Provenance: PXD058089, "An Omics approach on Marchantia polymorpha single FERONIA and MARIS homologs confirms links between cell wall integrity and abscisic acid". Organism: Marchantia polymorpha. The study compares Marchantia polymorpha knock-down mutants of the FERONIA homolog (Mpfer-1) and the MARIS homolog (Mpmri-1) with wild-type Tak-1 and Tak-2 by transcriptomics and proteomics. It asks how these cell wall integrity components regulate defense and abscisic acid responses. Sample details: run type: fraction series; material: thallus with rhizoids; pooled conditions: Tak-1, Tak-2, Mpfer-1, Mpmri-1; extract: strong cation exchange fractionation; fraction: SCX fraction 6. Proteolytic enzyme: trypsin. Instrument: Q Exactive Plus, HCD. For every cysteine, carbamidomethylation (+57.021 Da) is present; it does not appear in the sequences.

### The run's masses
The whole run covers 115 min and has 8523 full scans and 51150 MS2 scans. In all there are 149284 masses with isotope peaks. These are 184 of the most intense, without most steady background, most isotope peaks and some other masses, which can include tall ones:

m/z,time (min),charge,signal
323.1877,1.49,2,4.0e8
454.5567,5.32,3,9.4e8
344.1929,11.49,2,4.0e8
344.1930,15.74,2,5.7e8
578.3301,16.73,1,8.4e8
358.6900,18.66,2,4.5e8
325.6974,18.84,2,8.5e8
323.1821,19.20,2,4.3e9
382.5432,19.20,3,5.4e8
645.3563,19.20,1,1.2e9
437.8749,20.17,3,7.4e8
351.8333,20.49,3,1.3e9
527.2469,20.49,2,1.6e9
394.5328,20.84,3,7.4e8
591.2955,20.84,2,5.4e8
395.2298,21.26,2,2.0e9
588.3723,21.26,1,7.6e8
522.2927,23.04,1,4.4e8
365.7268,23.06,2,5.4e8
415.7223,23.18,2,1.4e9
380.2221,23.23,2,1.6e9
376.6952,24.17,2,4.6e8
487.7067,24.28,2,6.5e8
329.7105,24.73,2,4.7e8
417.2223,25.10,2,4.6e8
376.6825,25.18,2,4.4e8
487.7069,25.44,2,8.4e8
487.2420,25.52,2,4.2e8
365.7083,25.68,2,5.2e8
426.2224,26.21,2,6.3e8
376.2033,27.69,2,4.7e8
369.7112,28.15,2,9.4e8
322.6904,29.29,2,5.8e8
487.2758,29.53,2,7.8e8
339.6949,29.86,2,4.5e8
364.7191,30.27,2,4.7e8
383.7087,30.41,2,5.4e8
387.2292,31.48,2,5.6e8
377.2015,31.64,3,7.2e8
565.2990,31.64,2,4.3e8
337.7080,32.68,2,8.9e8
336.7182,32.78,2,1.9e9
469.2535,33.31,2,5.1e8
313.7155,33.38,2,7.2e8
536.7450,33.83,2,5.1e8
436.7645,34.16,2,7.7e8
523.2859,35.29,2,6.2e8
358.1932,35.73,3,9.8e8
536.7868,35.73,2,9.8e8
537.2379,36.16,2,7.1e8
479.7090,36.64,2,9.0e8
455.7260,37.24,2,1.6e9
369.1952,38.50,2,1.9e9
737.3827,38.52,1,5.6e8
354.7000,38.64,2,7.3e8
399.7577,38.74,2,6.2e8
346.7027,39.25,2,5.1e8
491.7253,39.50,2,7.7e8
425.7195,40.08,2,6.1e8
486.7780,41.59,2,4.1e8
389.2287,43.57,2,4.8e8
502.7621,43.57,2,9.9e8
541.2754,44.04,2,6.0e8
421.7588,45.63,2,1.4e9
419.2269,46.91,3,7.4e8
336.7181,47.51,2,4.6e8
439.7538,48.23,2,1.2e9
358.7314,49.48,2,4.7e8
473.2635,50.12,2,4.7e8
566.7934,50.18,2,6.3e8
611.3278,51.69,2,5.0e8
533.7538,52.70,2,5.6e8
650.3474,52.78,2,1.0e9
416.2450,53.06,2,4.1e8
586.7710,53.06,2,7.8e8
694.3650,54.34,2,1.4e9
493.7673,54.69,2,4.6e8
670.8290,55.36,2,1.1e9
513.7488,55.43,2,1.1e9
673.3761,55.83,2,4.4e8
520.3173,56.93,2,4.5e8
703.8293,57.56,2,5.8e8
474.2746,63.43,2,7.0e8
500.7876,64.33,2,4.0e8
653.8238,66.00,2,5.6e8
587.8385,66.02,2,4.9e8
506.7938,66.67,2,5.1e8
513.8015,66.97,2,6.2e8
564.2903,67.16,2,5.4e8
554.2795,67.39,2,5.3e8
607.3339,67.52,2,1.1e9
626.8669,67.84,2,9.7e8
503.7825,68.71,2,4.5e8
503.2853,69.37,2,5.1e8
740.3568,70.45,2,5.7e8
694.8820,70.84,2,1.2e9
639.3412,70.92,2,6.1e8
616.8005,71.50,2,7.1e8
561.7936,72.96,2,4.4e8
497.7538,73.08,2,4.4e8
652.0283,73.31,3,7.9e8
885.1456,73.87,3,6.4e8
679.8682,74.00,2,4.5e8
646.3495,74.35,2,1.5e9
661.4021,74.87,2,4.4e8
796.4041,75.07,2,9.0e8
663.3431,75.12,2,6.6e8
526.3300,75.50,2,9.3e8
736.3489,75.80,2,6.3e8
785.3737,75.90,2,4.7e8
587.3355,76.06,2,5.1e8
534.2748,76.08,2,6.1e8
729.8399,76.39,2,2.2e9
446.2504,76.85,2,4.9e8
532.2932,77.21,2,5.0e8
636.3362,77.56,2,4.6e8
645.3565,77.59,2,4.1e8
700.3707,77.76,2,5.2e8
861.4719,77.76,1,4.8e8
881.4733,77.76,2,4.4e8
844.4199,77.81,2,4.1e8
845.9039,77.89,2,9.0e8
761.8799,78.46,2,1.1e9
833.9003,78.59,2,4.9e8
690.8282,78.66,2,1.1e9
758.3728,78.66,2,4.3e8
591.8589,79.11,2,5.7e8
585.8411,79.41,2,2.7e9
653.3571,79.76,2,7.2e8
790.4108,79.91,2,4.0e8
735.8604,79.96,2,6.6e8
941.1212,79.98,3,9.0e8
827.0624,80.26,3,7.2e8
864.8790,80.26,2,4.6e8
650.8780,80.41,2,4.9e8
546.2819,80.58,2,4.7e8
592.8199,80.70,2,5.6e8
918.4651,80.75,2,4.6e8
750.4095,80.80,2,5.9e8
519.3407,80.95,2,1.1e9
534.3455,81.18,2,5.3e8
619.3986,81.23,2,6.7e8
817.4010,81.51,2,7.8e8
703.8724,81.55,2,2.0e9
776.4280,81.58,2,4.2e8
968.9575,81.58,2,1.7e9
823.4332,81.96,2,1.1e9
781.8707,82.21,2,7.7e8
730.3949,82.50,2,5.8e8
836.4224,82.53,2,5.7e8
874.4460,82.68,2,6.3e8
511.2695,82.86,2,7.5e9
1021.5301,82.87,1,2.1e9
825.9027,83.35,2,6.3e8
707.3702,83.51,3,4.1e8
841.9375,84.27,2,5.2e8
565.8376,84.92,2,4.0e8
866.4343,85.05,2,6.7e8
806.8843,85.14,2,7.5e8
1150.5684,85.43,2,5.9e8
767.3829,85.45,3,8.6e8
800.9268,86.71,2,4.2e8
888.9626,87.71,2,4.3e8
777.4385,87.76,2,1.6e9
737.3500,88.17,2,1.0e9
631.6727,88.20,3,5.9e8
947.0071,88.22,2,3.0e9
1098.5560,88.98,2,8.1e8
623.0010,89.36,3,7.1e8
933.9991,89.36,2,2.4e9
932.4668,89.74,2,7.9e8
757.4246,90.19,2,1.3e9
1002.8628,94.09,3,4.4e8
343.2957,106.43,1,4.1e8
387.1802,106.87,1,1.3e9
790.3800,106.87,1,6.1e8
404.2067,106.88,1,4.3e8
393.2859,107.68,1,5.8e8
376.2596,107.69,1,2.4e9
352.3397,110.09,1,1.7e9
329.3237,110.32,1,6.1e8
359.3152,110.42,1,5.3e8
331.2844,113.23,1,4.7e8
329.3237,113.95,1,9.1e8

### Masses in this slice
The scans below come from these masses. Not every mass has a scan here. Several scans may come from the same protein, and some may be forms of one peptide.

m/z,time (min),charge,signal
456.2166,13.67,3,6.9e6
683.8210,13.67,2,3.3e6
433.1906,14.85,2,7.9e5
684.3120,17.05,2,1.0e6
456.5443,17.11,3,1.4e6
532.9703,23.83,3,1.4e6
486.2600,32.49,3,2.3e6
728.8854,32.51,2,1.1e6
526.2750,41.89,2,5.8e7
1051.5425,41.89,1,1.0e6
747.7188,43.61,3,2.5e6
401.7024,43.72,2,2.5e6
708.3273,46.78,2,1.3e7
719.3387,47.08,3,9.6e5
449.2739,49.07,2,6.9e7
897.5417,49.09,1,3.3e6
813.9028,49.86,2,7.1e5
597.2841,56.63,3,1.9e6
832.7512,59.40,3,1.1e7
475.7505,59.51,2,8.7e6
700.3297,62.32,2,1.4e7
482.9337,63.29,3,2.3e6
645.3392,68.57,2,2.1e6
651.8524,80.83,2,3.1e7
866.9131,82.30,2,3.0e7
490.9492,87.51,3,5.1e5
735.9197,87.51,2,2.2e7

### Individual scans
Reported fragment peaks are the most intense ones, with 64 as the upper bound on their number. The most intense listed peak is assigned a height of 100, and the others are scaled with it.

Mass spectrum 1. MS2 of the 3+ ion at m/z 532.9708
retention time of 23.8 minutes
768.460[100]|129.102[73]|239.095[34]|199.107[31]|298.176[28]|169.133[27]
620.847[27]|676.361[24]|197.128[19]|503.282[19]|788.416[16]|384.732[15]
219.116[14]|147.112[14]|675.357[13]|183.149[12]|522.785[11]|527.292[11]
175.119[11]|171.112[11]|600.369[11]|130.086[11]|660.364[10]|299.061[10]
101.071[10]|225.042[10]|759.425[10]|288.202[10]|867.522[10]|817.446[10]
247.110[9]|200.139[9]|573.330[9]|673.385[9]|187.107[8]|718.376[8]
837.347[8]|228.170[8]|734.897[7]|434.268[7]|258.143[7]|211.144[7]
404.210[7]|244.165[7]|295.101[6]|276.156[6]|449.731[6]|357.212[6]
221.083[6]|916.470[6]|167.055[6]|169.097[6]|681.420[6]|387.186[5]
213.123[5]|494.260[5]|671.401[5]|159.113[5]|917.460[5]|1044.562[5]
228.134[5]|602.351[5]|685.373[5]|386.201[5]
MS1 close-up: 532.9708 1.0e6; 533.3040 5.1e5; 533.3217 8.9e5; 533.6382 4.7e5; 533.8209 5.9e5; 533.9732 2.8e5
Rank 1: KVEPVKQDAVVQEK (prob. 99%)
Interpreted peaks: 101.071 = imm. Q, 129.102 = y1-H2O, 130.086 = y1-NH3, 147.112 = y1, 211.144 = b2-NH3, 228.170 = b2, 258.143 = y2-H2O, 276.156 = y2, 357.212 = b3, 386.201 = y3-H2O, 387.186 = y3-NH3, 404.210 = y3, 449.731 = y8-H2O++, 503.282 = y4, 522.785 = y9++, 527.292 = precursor-NH3+++, 602.351 = y5, 620.847 = y11++, 673.385 = y6, 676.361 = y12-H2O++, 681.420 = b6, 685.373 = y12++, 734.897 = y13++, 788.416 = y7, 916.470 = y8, 1044.562 = y9
Likely co-fragmented peptide: TPVPAPVEKK [z=2] - 199.107 = b2, 298.176 = b3, 600.369 = y5, 768.460 = y7, 867.522 = y8

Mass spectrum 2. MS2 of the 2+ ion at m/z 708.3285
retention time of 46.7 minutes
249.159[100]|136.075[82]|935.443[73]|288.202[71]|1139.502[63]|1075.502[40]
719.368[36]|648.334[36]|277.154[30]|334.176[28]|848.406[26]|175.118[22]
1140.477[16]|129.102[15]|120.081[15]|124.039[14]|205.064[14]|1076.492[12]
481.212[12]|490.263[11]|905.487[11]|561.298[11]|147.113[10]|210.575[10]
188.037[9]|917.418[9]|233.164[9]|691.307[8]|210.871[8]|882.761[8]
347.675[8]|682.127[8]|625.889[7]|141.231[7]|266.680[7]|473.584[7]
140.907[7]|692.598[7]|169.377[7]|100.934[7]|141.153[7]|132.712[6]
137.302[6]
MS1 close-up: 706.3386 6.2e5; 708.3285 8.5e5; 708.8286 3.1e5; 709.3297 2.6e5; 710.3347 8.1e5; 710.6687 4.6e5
Rank 1: YLGM[Oxidation]SEASASDIR (prob. 99%)
Interpreted peaks: 136.075 = imm. Y, 175.118 = y1, 205.064 = int. GM[Oxidation], 249.159 = a2, 277.154 = b2, 288.202 = y2, 334.176 = b3, 481.212 = b4, 490.263 = y4, 561.298 = y5, 648.334 = y6, 719.368 = y7, 848.406 = y8, 935.443 = y9, 1075.502 = y11-CH4SO, 1139.502 = y11

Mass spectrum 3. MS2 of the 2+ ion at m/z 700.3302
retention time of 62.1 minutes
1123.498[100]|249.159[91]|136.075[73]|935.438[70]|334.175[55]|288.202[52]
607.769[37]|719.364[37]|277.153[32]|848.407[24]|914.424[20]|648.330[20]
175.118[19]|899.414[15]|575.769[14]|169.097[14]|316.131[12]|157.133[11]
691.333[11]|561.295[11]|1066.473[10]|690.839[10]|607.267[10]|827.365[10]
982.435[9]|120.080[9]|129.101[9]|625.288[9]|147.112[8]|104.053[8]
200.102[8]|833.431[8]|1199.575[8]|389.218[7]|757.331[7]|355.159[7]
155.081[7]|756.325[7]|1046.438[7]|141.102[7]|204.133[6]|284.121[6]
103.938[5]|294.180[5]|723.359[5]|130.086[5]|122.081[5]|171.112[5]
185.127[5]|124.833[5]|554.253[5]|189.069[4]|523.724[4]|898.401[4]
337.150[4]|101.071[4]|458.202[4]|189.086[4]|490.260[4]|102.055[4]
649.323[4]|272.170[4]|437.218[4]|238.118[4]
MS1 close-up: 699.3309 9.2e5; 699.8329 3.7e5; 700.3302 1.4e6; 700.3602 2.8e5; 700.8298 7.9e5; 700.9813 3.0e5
Compared with scan 2, the neutral mass is about 16.00 Da lighter. Recurring here: that scan's y1, y2, y4, y5, y6, y7, y8 and y9. Shifted by that mass: scan 2's y11 to 1123.498.
Rank 1: YLGMSEASASDIR (prob. 99%)
Interpreted peaks: 102.055 = imm. E, 104.053 = imm. M, 136.075 = imm. Y, 171.112 = int. LG, 175.118 = y1, 189.069 = int. GM, 249.159 = a2, 277.153 = b2, 288.202 = y2, 334.175 = b3, 490.260 = y4, 561.295 = y5, 648.330 = y6, 719.364 = y7, 848.407 = y8, 935.438 = y9, 1066.473 = y10, 1123.498 = y11
Likely co-fragmented peptide: ALPAM[Oxidation]AAMASYER [z=2] - 185.127 = b2, 554.253 = y4, 625.288 = y5, 827.365 = y7, 898.401 = y8

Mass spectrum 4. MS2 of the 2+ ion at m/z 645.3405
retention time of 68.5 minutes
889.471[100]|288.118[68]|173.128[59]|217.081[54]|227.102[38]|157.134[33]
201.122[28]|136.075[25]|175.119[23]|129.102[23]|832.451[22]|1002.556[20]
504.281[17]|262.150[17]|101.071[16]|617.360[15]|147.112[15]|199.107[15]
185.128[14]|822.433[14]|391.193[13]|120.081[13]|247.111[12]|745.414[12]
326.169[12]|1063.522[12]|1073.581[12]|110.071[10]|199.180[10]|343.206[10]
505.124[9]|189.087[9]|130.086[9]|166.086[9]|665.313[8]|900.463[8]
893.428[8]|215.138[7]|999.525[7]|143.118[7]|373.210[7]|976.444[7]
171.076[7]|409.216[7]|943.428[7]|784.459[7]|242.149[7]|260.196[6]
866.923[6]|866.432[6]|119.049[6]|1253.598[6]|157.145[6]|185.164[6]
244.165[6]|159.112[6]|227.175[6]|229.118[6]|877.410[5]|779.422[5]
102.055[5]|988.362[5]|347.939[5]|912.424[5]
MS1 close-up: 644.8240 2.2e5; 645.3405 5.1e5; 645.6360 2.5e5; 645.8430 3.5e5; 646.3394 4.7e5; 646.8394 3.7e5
Rank 1: TDALGSQLLESR (prob. 99%)
Interpreted peaks: 101.071 = imm. Q, 102.055 = imm. E, 157.134 = int. AL-CO, 175.119 = y1, 185.128 = int. AL, 189.087 = a2, 199.180 = int. LL-CO, 217.081 = b2, 227.175 = int. LL, 242.149 = int. QL, 262.150 = y2, 288.118 = b3, 373.210 = y6++, 391.193 = y3, 504.281 = y4, 617.360 = y5, 745.414 = y6, 832.451 = y7, 889.471 = y8, 1002.556 = y9

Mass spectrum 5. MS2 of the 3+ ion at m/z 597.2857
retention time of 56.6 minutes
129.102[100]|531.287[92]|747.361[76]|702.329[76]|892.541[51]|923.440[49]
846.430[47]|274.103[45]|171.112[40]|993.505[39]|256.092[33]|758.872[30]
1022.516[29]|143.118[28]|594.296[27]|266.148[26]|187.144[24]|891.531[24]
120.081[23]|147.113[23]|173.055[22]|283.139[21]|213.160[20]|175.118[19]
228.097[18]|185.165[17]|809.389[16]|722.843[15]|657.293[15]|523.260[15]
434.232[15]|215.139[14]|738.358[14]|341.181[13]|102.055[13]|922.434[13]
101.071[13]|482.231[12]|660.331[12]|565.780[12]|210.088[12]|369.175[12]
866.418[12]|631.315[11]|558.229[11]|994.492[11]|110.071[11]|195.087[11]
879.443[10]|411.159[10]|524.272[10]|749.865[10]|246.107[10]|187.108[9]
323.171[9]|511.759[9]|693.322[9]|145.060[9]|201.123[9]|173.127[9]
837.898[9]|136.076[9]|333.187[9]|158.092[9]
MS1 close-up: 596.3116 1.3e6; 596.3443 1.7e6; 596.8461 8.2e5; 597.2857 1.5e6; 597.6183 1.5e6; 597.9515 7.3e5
Rank 1: N[Deamidated]GTLSEGHFVSEPTTGR (prob. 90%)
Interpreted peaks: 102.055 = imm. E, 110.071 = imm. H, 120.081 = imm. F, 145.060 = a2, 158.092 = y1-NH3, 173.055 = b2, 173.127 = int. LS-CO, 175.118 = y1, 187.108 = int. VS, 187.144 = int. TL-CO, 195.087 = int. GH, 201.123 = int. LS, 215.139 = int. TL, 246.107 = a3, 256.092 = b3-H2O, 266.148 = y5++, 274.103 = b3, 333.187 = y3, 369.175 = b4-H2O, 411.159 = int. SEGH, 434.232 = y4, 531.287 = y5, 565.780 = y10++, 594.296 = y11++, 660.331 = y6, 693.322 = y13-H2O++, 702.329 = y13++, 747.361 = y7, 749.865 = y14-H2O++, 758.872 = y14++, 809.389 = y15++, 837.898 = y16++, 846.430 = y8, 993.505 = y9

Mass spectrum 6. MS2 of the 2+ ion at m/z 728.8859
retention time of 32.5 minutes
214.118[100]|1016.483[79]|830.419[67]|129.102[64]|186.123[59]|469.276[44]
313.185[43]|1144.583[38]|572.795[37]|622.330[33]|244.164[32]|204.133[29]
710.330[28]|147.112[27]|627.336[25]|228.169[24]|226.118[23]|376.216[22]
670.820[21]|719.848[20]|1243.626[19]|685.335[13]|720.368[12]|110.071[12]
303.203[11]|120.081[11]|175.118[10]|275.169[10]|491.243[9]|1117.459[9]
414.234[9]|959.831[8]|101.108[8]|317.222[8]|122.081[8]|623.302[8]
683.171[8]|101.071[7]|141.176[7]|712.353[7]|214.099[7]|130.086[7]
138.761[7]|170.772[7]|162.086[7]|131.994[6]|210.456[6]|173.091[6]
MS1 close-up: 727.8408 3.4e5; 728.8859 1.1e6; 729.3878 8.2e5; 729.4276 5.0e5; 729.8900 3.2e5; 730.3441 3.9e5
Rank 1: NVVKGEPEIDTQK (prob. 99%)
Interpreted peaks: 101.071 = imm. Q, 101.108 = imm. K, 129.102 = y1-H2O, 130.086 = y1-NH3, 147.112 = y1, 186.123 = a2, 214.118 = b2, 228.169 = int. VK, 275.169 = y2, 313.185 = b3, 376.216 = y3, 414.234 = int. VKGE, 491.243 = y4, 572.795 = y10++, 622.330 = y11++, 627.336 = b6, 720.368 = precursor-NH3++, 830.419 = y7, 1016.483 = y9, 1144.583 = y10

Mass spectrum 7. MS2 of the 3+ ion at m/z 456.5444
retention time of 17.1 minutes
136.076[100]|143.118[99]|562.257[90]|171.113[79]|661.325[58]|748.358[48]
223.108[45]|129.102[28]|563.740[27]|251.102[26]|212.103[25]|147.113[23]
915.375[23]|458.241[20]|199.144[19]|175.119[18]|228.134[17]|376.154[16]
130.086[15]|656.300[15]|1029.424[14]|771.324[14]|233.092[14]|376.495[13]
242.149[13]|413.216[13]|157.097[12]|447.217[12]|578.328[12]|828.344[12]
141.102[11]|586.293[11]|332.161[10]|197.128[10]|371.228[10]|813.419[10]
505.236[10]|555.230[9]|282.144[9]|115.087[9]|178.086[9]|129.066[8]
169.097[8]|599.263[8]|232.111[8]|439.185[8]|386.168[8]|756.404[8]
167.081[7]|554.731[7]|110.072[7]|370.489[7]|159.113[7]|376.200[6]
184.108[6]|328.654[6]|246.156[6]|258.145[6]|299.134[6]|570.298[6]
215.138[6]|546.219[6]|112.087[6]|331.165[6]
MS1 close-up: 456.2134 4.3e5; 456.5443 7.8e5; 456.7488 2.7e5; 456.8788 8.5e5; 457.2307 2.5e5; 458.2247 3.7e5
Rank 1: GLAPNSGN[Deamidated]GADHEK (prob. 99%)
Interpreted peaks: 110.072 = imm. H, 129.102 = y1-H2O, 130.086 = y1-NH3, 143.118 = a2, 147.113 = y1, 171.113 = b2, 242.149 = b3, 258.145 = y2-H2O, 299.134 = int. PNS, 328.654 = y6++, 386.168 = y7++, 413.216 = y3, 554.731 = y11-H2O++, 555.230 = y11-NH3++, 563.740 = y11++, 599.263 = y12++, 656.300 = y6, 771.324 = y7, 828.344 = y8, 915.375 = y9, 1029.424 = y10

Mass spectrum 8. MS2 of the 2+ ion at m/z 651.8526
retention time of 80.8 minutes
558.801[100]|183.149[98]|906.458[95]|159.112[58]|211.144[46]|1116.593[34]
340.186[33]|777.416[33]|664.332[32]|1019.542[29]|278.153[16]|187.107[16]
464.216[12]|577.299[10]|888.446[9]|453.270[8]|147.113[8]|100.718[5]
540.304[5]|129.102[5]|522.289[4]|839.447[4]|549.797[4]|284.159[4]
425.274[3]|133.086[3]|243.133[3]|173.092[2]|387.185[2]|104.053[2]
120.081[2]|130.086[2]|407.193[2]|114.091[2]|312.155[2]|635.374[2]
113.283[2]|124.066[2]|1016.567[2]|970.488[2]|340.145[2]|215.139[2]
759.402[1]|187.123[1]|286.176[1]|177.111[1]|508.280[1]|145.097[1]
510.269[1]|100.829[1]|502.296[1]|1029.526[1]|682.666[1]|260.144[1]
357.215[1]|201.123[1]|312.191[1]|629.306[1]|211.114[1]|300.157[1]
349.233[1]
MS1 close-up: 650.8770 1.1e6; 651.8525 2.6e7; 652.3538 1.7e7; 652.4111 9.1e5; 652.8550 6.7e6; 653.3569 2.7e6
Rank 1: SVPIEISIGEMK (prob. 99%)
Interpreted peaks: 104.053 = imm. M, 129.102 = y1-H2O, 130.086 = y1-NH3, 147.113 = y1, 159.112 = a2, 183.149 = int. PI-CO, 187.107 = b2, 201.123 = int. IS, 211.144 = int. PI, 215.139 = int. IE-CO, 243.133 = int. IE, 260.144 = y2-H2O, 278.153 = y2, 284.159 = b3, 300.157 = int. IGE, 340.186 = int. PIE, 387.185 = int. SIGE, 407.193 = y3, 453.270 = int. PIEI, 464.216 = y4, 508.280 = b5-H2O, 540.304 = int. PIEIS, 549.797 = y10-H2O++, 558.801 = y10++, 577.299 = y5, 664.332 = y6, 759.402 = y7-H2O, 777.416 = y7, 888.446 = y8-H2O, 906.458 = y8, 1019.542 = y9, 1116.593 = y10

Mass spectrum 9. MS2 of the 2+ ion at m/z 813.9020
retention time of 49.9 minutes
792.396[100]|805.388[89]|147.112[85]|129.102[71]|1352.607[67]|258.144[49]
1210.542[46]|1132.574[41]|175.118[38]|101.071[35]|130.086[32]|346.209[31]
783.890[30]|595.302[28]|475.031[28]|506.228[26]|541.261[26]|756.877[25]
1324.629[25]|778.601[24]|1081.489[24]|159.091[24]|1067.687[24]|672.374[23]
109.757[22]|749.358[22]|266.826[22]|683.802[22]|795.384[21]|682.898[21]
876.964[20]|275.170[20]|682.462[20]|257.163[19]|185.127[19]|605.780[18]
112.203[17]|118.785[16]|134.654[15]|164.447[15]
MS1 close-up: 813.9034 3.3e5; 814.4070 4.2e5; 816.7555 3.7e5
Rank 1: unknown

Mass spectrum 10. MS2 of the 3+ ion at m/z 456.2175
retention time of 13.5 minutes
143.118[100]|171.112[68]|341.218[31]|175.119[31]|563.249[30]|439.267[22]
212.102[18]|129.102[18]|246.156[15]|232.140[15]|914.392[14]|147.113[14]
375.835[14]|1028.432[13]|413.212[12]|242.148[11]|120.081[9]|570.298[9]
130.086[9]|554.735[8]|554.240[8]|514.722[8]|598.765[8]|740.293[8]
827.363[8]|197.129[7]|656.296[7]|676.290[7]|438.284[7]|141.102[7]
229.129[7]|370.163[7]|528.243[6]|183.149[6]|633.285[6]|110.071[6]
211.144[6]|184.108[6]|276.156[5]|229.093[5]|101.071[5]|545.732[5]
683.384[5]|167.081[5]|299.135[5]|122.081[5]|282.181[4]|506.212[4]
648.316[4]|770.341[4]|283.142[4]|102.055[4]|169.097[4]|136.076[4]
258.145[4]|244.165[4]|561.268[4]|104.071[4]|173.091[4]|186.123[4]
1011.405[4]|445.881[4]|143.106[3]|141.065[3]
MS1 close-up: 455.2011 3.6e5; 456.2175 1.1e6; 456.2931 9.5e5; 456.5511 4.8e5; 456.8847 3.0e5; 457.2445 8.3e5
Compared with scan 7, this peptide measures about 0.98 Da lighter. Shared peaks include scan 7's b2, b3, y1, y3 and y6. Moved by the same mass, divided by the ion's charge: scan 7's y7 to 770.341, y8 to 827.363, y9 to 914.392, y10 to 1028.432, y11++ to 563.249.
Rank 1: GLAPNSGNGADHEK (prob. 99%)
Interpreted peaks: 102.055 = imm. E, 110.071 = imm. H, 129.102 = y1-H2O, 130.086 = y1-NH3, 141.102 = int. AP-CO, 143.118 = a2, 147.113 = y1, 169.097 = int. AP, 171.112 = b2, 184.108 = int. PN-CO, 212.102 = int. PN, 229.093 = int. GNG, 242.148 = b3, 258.145 = y2-H2O, 276.156 = y2, 282.181 = int. LAP, 299.135 = int. PNS, 375.835 = y11+++, 413.212 = y3, 506.212 = y10-NH3++, 514.722 = y10++, 528.243 = y4, 554.240 = y11-H2O++, 554.735 = y11-NH3++, 563.249 = y11++, 598.765 = y12++, 656.296 = y6, 770.341 = y7, 827.363 = y8, 914.392 = y9, 1011.405 = y10-NH3, 1028.432 = y10

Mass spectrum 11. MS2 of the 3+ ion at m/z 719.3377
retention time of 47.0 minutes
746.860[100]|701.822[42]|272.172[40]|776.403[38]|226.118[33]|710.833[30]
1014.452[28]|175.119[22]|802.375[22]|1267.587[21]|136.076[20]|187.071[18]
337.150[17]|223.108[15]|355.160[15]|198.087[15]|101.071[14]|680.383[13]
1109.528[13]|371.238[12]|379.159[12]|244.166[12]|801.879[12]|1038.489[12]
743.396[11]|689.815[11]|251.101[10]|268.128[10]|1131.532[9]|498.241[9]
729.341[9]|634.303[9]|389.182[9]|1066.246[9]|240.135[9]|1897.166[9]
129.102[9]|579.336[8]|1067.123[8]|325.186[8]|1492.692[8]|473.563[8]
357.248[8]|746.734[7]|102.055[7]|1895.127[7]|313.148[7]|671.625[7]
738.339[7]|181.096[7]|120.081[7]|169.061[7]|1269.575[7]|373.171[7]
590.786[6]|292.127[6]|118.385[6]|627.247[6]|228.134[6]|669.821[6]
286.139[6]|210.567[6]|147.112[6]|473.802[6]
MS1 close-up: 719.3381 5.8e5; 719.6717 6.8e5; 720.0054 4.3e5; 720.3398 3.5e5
Rank 1: EGVSYQPQSAANEDTHAVPR (prob. 99%)
Interpreted peaks: 101.071 = imm. Q, 102.055 = a1, 136.076 = imm. Y, 169.061 = b2-H2O, 175.119 = y1, 187.071 = b2, 223.108 = int. SY-CO, 226.118 = int. QP, 251.101 = int. SY, 268.128 = b3-H2O, 272.172 = y2, 286.139 = b3, 292.127 = int. YQ, 313.148 = int. PQS, 355.160 = b4-H2O, 371.238 = y3, 373.171 = b4, 379.159 = int. SYQ, 389.182 = int. YQP, 579.336 = y5, 590.786 = y11++, 634.303 = y12++, 680.383 = y6, 689.815 = y13-NH3++, 738.339 = y14-NH3++, 746.860 = y14++, 801.879 = y15-H2O++, 802.375 = y15-NH3++, 1038.489 = y9, 1109.528 = y10, 1267.587 = y12, 1492.692 = y14

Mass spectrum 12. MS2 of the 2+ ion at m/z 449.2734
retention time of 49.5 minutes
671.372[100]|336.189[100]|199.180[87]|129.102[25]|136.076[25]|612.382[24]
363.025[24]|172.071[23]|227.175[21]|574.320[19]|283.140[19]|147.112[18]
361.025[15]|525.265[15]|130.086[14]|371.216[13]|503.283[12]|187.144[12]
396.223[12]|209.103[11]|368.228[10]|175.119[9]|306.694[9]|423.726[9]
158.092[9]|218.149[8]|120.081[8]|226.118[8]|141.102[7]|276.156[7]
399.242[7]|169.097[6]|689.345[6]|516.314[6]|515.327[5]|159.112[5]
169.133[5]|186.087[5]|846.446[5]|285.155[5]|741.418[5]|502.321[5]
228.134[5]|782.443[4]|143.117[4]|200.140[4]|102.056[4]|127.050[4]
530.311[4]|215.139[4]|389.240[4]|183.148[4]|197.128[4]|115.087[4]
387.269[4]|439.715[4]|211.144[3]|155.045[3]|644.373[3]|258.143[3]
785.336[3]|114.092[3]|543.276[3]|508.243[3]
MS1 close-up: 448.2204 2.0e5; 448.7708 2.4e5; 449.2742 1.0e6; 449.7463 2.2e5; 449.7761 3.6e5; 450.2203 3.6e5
Rank 1: LLPANLEK (prob. 99%)
Interpreted peaks: 102.056 = imm. E, 129.102 = y1-H2O, 130.086 = y1-NH3, 141.102 = int. PA-CO, 147.112 = y1, 158.092 = int. AN-CO, 169.097 = int. PA, 183.148 = int. LP-CO, 186.087 = int. AN, 199.180 = a2, 200.140 = int. NL-CO, 211.144 = int. LP, 227.175 = b2, 228.134 = int. NL, 258.143 = y2-H2O, 276.156 = y2, 283.140 = int. PAN, 336.189 = y6++, 389.240 = y3, 396.223 = int. LPAN, 503.283 = y4, 525.265 = int. PANLE, 574.320 = y5, 671.372 = y6

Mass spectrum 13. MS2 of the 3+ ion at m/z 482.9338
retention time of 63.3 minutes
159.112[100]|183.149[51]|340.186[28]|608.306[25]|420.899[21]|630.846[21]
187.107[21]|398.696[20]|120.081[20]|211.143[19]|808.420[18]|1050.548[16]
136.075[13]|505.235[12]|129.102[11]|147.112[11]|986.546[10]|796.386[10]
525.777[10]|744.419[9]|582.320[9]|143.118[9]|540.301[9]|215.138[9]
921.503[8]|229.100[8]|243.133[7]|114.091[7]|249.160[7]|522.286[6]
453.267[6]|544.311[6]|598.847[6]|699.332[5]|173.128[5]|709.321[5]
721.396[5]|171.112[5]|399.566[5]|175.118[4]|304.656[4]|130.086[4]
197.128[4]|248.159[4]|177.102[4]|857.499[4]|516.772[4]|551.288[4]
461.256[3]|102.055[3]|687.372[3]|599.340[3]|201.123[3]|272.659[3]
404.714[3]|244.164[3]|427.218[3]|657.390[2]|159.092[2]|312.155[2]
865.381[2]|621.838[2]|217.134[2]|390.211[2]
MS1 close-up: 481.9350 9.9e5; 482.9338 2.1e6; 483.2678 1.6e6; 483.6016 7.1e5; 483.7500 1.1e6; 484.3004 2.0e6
Against scan 8, the neutral mass is about 144.09 Da heavier. Recurring here: scan 8's b2 and y1. Shifted by that mass: that scan's y3 to 551.288 (y4 here), y4 to 608.306 (y5 here), y5 to 721.396 (y6 here), y6 to 808.420 (y7 here), y7 to 921.503 (y8 here).
Rank 1: SVPIEISIGEM[Oxidation]KK (prob. 99%)
Interpreted peaks: 102.055 = imm. E, 129.102 = y1-H2O, 130.086 = y1-NH3, 143.118 = int. IG-CO, 147.112 = y1, 159.112 = a2, 171.112 = int. IG, 173.128 = int. IS-CO, 183.149 = int. PI-CO, 187.107 = b2, 197.128 = int. VP, 201.123 = int. IS, 211.143 = int. PI, 215.138 = int. IE-CO, 243.133 = int. IE, 272.659 = y5-CH4SO++, 304.656 = y5++, 340.186 = int. PIE, 404.714 = y7++, 420.899 = y11+++, 453.267 = int. PIEI, 461.256 = y8++, 516.772 = y9-H2O++, 525.777 = y9++, 540.301 = int. PIEIS, 544.311 = y5-CH4SO, 551.288 = y4, 582.320 = y10++, 598.847 = y11-CH4SO++, 608.306 = y5, 621.838 = y11-H2O++, 630.846 = y11++, 657.390 = y6-CH4SO, 721.396 = y6, 744.419 = y7-CH4SO, 808.420 = y7, 921.503 = y8, 986.546 = y9-CH4SO, 1050.548 = y9

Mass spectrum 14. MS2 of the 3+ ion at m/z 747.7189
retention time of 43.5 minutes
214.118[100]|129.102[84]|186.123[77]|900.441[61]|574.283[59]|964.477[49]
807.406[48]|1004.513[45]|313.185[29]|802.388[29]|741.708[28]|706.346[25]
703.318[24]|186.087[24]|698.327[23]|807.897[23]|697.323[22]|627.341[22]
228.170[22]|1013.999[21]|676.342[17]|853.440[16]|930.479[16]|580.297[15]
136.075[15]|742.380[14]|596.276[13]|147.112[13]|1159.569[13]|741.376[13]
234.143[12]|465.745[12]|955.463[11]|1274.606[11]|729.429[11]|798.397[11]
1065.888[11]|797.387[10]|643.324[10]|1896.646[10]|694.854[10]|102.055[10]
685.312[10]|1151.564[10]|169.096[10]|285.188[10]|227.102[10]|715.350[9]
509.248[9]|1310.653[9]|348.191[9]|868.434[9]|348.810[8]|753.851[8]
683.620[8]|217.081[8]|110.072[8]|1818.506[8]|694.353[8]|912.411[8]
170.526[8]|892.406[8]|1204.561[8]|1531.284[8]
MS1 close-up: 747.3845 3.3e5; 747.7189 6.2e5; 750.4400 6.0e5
Rank 1: NVVKGEPEIDTQKVEPENSK selected as M+1 (prob. 99%)
Interpreted peaks: 102.055 = imm. E, 129.102 = y1-H2O, 147.112 = y1, 186.123 = a2, 214.118 = b2, 217.081 = int. DT, 227.102 = int. EP, 228.170 = int. VK, 234.143 = y2, 285.188 = a3, 313.185 = b3, 348.191 = y3, 465.745 = y8++, 574.283 = y5, 580.297 = y10++, 627.341 = b6, 643.324 = y17+++, 676.342 = y18+++, 685.312 = y6-H2O, 694.353 = y12++, 694.854 = y12++ iso1, 703.318 = y6, 741.376 = precursor-H2O+++, 741.708 = precursor-NH3+++, 798.397 = y14-H2O++, 802.388 = y7, 807.406 = y14++, 853.440 = b8, 900.441 = y16++, 930.479 = y8, 955.463 = y17-H2O++, 964.477 = y17++, 1013.999 = y18++, 1274.606 = y11, 1310.653 = b12

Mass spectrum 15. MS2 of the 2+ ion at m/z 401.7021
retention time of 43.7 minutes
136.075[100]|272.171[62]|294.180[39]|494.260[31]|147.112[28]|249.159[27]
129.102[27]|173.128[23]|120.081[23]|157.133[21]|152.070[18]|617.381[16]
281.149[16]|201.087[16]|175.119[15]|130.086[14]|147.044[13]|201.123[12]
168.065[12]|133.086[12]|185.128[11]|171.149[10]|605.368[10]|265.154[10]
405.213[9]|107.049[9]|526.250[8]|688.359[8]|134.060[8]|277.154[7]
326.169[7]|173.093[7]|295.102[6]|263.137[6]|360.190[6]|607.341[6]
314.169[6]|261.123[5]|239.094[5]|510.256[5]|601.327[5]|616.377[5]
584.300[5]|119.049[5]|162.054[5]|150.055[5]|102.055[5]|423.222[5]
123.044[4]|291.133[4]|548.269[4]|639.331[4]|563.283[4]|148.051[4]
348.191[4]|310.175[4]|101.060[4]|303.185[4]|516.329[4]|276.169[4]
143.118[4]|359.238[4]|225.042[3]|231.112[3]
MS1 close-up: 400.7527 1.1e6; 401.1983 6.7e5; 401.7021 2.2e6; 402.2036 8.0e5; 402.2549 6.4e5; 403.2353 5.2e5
Rank 1: VEPENSK (prob. 75%)
Interpreted peaks: 102.055 = imm. E, 129.102 = y1-H2O, 130.086 = y1-NH3, 147.112 = y1, 201.123 = a2, 326.169 = b3, 348.191 = y3

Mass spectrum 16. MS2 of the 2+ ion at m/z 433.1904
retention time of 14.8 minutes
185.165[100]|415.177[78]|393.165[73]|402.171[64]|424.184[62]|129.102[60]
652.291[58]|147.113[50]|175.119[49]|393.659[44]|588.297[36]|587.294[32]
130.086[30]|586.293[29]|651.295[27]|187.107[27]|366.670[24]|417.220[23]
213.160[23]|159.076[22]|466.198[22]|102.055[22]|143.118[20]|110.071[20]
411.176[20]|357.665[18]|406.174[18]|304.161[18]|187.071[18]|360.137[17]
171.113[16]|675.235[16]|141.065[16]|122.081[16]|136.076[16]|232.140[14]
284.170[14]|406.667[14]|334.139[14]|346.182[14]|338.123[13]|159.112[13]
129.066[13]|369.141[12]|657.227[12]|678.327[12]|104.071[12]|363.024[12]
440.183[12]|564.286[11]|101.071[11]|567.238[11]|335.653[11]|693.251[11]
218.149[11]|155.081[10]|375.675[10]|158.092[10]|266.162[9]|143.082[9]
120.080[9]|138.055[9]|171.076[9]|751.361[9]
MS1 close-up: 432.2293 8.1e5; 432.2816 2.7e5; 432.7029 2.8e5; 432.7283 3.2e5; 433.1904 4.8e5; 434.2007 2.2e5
Rank 1: none found

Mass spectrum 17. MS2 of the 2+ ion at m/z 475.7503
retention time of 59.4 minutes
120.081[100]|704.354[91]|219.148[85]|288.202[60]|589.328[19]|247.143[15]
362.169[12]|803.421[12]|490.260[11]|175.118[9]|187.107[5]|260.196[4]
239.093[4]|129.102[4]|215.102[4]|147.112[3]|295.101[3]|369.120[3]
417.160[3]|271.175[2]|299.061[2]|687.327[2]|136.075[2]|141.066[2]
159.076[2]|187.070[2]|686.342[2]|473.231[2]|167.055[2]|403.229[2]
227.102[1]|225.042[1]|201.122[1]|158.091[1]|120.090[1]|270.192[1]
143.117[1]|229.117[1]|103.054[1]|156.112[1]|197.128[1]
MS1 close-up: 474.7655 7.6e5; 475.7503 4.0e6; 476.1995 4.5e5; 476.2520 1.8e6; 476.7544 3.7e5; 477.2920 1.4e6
Rank 1: FVDVSDIR (prob. 99%)
Interpreted peaks: 120.081 = imm. F, 158.091 = y1-NH3, 175.118 = y1, 187.107 = int. VS, 201.122 = int. DI-CO, 215.102 = int. VD, 219.148 = a2, 229.117 = int. DI, 247.143 = b2, 270.192 = y2-H2O, 271.175 = y2-NH3, 288.202 = y2, 362.169 = b3, 403.229 = y3, 417.160 = int. DVSD, 473.231 = y4-NH3, 490.260 = y4, 589.328 = y5, 686.342 = y6-H2O, 687.327 = y6-NH3, 704.354 = y6, 803.421 = y7

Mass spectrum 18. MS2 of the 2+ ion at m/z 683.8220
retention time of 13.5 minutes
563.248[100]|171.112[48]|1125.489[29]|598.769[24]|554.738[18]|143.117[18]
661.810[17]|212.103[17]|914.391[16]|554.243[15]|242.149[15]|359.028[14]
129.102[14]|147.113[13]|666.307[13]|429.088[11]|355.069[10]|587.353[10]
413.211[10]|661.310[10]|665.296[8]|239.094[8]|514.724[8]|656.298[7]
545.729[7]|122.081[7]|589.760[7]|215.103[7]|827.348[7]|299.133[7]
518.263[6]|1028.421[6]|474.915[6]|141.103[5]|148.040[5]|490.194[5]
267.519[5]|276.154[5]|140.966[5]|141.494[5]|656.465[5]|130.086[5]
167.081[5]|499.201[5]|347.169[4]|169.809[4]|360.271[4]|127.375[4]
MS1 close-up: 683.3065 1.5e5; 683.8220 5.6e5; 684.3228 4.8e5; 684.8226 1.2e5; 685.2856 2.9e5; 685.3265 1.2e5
Same neutral mass as scan 10, in a different charge state and at about the same time. The peaks in common include that scan's y3, y6, y8, y9, y10, y10++, y11++ and y12++.
Rank 1: GLAPNSGNGADHEK (prob. 99%)
Interpreted peaks: 129.102 = y1-H2O, 130.086 = y1-NH3, 143.117 = a2, 147.113 = y1, 171.112 = b2, 212.103 = int. PN, 242.149 = b3, 276.154 = y2, 299.133 = int. PNS, 413.211 = y3, 514.724 = y10++, 554.243 = y11-H2O++, 554.738 = y11-NH3++, 563.248 = y11++, 589.760 = y12-H2O++, 598.769 = y12++, 656.298 = y6, 827.348 = y8, 914.391 = y9, 1028.421 = y10, 1125.489 = y11

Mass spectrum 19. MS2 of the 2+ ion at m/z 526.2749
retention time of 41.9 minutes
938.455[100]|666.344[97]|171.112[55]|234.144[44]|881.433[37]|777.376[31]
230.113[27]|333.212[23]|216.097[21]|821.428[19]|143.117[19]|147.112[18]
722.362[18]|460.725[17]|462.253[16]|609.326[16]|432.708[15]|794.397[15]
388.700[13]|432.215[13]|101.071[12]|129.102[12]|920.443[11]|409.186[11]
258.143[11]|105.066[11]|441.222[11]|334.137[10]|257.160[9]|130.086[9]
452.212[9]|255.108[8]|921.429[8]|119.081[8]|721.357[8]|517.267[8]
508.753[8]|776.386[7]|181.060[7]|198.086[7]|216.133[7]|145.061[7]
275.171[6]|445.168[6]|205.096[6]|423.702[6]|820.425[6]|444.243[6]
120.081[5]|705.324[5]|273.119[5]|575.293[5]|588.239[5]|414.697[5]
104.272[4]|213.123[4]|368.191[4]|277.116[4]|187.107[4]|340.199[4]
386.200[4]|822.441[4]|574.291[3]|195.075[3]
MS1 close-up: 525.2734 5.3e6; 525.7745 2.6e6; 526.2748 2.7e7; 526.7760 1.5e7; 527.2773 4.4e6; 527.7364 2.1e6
Rank 1: LGSQGFEVSK (prob. 99%)
Interpreted peaks: 101.071 = imm. Q, 120.081 = imm. F, 129.102 = y1-H2O, 130.086 = y1-NH3, 143.117 = a2, 145.061 = int. GS, 147.112 = y1, 171.112 = b2, 187.107 = int. VS, 198.086 = int. SQ-H2O, 205.096 = int. GF, 216.097 = int. SQ, 216.133 = y2-H2O, 234.144 = y2, 255.108 = int. GSQ-H2O, 258.143 = b3, 273.119 = int. GSQ, 277.116 = int. FE, 333.212 = y3, 334.137 = int. GFE, 368.191 = b4-H2O, 386.200 = b4, 388.700 = y7-H2O++, 432.215 = y8-H2O++, 432.708 = y8-NH3++, 441.222 = y8++, 444.243 = y4-H2O, 460.725 = y9-H2O++, 462.253 = y4, 517.267 = precursor-H2O++, 609.326 = y5, 666.344 = y6, 776.386 = y7-H2O, 777.376 = y7-NH3, 794.397 = y7, 881.433 = y8, 920.443 = y9-H2O, 921.429 = y9-NH3, 938.455 = y9

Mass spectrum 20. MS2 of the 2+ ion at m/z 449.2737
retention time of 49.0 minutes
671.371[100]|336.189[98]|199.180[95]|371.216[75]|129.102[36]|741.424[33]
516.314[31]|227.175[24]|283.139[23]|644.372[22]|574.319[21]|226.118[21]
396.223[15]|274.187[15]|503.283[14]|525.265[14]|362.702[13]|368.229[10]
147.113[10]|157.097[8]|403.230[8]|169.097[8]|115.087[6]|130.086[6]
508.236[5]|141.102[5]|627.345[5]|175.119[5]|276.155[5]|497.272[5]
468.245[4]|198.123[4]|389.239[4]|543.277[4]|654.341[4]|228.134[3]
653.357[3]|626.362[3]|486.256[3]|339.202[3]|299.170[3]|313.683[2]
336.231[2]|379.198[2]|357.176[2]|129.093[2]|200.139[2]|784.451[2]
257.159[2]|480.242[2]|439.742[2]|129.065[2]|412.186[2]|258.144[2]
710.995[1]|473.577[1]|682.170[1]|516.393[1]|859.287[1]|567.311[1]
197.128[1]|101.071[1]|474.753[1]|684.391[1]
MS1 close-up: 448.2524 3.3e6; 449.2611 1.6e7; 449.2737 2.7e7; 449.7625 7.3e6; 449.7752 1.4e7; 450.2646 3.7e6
The same precursor as scan 12. Recurring here: scan 12's b2, y1, y2, y3, y4, y5, y6 and y6++.
Rank 1: LLPANLEK (prob. 99%)
Interpreted peaks: 129.102 = y1-H2O, 130.086 = y1-NH3, 141.102 = int. PA-CO, 147.113 = y1, 169.097 = int. PA, 199.180 = a2, 200.139 = int. NL-CO, 227.175 = b2, 228.134 = int. NL, 258.144 = y2-H2O, 276.155 = y2, 283.139 = int. PAN, 299.170 = int. ANL, 336.189 = y6++, 357.176 = int. NLE, 389.239 = y3, 396.223 = int. LPAN, 486.256 = y4-NH3, 503.283 = y4, 525.265 = int. PANLE, 574.319 = y5, 653.357 = y6-H2O, 654.341 = y6-NH3, 671.371 = y6, 784.451 = y7
Likely co-fragmented peptide: GVPQIEVR [z=2] - 157.097 = b2, 175.119 = y1, 274.187 = y2, 403.230 = y3, 516.314 = y4, 644.372 = y5, 741.424 = y6

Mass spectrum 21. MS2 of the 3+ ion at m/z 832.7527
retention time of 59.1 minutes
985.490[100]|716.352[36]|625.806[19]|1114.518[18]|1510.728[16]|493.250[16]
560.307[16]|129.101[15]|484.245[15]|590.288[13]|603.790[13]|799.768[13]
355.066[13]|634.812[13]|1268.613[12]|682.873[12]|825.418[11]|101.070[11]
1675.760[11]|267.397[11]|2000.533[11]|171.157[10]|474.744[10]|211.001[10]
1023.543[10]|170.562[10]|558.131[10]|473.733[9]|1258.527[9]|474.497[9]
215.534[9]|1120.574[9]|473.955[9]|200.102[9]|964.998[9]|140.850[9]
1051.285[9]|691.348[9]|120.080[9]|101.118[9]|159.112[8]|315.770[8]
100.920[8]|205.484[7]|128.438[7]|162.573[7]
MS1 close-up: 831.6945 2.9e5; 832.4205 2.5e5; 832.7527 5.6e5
Rank 1: LDNRPQTPSSTALEPATPEEVSR selected as M+1 (prob. 60%)
Interpreted peaks: 101.070 = imm. Q, 484.245 = y9-H2O++, 493.250 = y9++, 590.288 = b11-H2O++, 625.806 = b12-H2O++, 634.812 = b12++, 691.348 = b13++, 716.352 = y6, 825.418 = b7, 985.490 = y9, 1114.518 = y10, 1268.613 = b12, 1510.728 = b14

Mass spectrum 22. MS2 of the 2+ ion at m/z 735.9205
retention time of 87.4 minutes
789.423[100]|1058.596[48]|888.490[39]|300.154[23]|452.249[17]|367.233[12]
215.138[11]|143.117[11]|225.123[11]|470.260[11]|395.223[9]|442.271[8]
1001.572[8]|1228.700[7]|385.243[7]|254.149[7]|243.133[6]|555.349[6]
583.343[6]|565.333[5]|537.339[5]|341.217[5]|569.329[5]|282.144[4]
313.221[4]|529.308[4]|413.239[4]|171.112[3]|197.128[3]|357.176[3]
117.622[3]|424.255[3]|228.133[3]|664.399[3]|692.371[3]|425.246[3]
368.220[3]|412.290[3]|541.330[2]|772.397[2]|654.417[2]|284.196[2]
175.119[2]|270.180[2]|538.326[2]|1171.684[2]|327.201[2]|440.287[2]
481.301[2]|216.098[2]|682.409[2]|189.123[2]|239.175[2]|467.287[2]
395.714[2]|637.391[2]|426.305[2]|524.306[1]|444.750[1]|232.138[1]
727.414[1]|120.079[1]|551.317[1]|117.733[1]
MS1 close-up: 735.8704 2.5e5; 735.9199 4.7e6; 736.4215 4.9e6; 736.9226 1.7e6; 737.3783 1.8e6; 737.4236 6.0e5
Rank 1: ELGIGIVPYSPLGR (prob. 99%)
Interpreted peaks: 143.117 = int. LG-CO, 171.112 = int. LG, 175.119 = y1, 197.128 = int. VP, 215.138 = a2, 225.123 = b2-H2O, 228.133 = int. GIG, 232.138 = y2, 243.133 = b2, 270.180 = int. GIV, 282.144 = b3-H2O, 284.196 = int. LGI, 300.154 = b3, 341.217 = int. LGIG, 367.233 = int. GIVP, 385.243 = a4, 413.239 = b4, 425.246 = y4-NH3, 442.271 = y4, 444.750 = y8++, 452.249 = b5-H2O, 470.260 = b5, 529.308 = y5, 555.349 = a6, 565.333 = b6-H2O, 583.343 = b6, 654.417 = a7, 664.399 = b7-H2O, 682.409 = b7, 692.371 = y6, 772.397 = y7-NH3, 789.423 = y7, 888.490 = y8, 1001.572 = y9, 1058.596 = y10, 1171.684 = y11, 1228.700 = y12

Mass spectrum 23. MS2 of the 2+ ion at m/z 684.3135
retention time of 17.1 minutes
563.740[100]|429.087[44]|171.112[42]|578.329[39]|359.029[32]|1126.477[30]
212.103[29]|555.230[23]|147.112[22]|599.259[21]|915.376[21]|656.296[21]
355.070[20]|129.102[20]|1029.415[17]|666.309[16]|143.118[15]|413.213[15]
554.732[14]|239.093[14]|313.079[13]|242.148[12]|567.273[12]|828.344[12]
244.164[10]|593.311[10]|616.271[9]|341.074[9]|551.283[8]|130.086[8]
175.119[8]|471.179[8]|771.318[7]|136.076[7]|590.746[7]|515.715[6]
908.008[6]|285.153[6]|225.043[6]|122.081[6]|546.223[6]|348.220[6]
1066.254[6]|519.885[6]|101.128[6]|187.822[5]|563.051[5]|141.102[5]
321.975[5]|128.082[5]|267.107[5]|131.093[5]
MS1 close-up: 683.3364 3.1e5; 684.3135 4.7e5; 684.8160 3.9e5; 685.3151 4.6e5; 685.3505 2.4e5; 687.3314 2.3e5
Same neutral mass as scan 7, at another charge and at about the same time. Shared peaks include that scan's y3, y6, y7, y8, y9, y10, y11++ and y12++.
Rank 1: GLAPNSGN[Deamidated]GADHEK (prob. 99%)
Interpreted peaks: 129.102 = y1-H2O, 130.086 = y1-NH3, 143.118 = a2, 147.112 = y1, 171.112 = b2, 212.103 = int. PN, 242.148 = b3, 267.107 = int. HE, 413.213 = y3, 471.179 = int. PNSGN[Deamidated], 554.732 = y11-H2O++, 555.230 = y11-NH3++, 563.740 = y11++, 590.746 = y12-NH3++, 599.259 = y12++, 656.296 = y6, 771.318 = y7, 828.344 = y8, 915.376 = y9, 1029.415 = y10, 1126.477 = y11

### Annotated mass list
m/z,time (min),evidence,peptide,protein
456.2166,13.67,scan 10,GLAPNSGNGADHEK,CS domain-containing protein (A0A176VQ92)
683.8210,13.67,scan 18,GLAPNSGNGADHEK,CS domain-containing protein (A0A176VQ92)
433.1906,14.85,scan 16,not assigned,-
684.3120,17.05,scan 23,GLAPNSGN[Deamidated]GADHEK,CS domain-containing protein (A0A176VQ92)
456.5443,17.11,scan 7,GLAPNSGN[Deamidated]GADHEK,CS domain-containing protein (A0A176VQ92)
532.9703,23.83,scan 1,KVEPVKQDAVVQEK,CS domain-containing protein (A0A176VQ92)
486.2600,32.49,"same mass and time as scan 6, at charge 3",NVVKGEPEIDTQK,CS domain-containing protein (A0A176VQ92)
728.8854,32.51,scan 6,NVVKGEPEIDTQK,CS domain-containing protein (A0A176VQ92)
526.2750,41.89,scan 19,LGSQGFEVSK,NADP-dependent oxidoreductase domain-containing protein (A0A176VKX2)
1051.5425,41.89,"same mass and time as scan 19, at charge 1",LGSQGFEVSK,NADP-dependent oxidoreductase domain-containing protein (A0A176VKX2)
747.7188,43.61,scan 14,NVVKGEPEIDTQKVEPENSK selected as M+1,CS domain-containing protein (A0A176VQ92)
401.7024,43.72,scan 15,VEPENSK (uncertain),"CS domain-containing protein (A0A176VQ92), if the peptide is right"
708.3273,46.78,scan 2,YLGM[Oxidation]SEASASDIR,NADP-dependent oxidoreductase domain-containing protein (A0A176VKX2)
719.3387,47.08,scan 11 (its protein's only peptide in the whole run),EGVSYQPQSAANEDTHAVPR,Autophagy-related protein 2 (A0AAF6BTG7) (rests on one peptide)
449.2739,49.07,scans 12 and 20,LLPANLEK,NADP-dependent oxidoreductase domain-containing protein (A0A176VKX2)
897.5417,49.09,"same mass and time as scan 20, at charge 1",LLPANLEK,NADP-dependent oxidoreductase domain-containing protein (A0A176VKX2)
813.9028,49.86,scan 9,not assigned,-
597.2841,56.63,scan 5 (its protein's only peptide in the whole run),N[Deamidated]GTLSEGHFVSEPTTGR,Ran guanine nucleotide release factor (A0A176VGS7) (rests on one peptide)
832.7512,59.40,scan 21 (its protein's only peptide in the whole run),LDNRPQTPSSTALEPATPEEVSR selected as M+1 (uncertain),"Ran guanine nucleotide release factor (A0A176VGS7), if the peptide is right (rests on one peptide)"
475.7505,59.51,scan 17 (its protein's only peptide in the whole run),FVDVSDIR,Ran guanine nucleotide release factor (A0A176VGS7) (rests on one peptide)
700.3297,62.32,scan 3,YLGMSEASASDIR,NADP-dependent oxidoreductase domain-containing protein (A0A176VKX2)
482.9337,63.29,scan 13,SVPIEISIGEM[Oxidation]KK,NADP-dependent oxidoreductase domain-containing protein (A0A176VKX2)
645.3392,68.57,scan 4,TDALGSQLLESR,CS domain-containing protein (A0A176VQ92)
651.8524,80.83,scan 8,SVPIEISIGEMK,NADP-dependent oxidoreductase domain-containing protein (A0A176VKX2)
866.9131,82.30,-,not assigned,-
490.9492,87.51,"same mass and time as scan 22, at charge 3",ELGIGIVPYSPLGR,NADP-dependent oxidoreductase domain-containing protein (A0A176VKX2)
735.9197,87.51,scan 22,ELGIGIVPYSPLGR,NADP-dependent oxidoreductase domain-containing protein (A0A176VKX2)

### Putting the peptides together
- Scans 1, 4, 6, 7, 10, 14, 18 and 23: 5 peptides of CS domain-containing protein (AXG93_4697s1080, A0A176VQ92). These scans cover residues 79-90, 124-137, 177-190 and 273-292 of its 348 residues. Scan 15 may belong here too.
- Scans 2, 3, 8, 12, 13, 19, 20 and 22: 6 peptides of NADP-dependent oxidoreductase domain-containing protein (AXG93_4905s1160, A0A176VKX2). These scans cover residues 13-22, 137-149, 158-170, 202-215 and 239-246 of its 347 residues.
- Scans 5 and 17: 2 peptides of Ran guanine nucleotide release factor (AXG93_2584s1440, A0A176VGS7). These scans cover residues 15-31 and 46-53 of its 233 residues. Scan 21 may belong here too.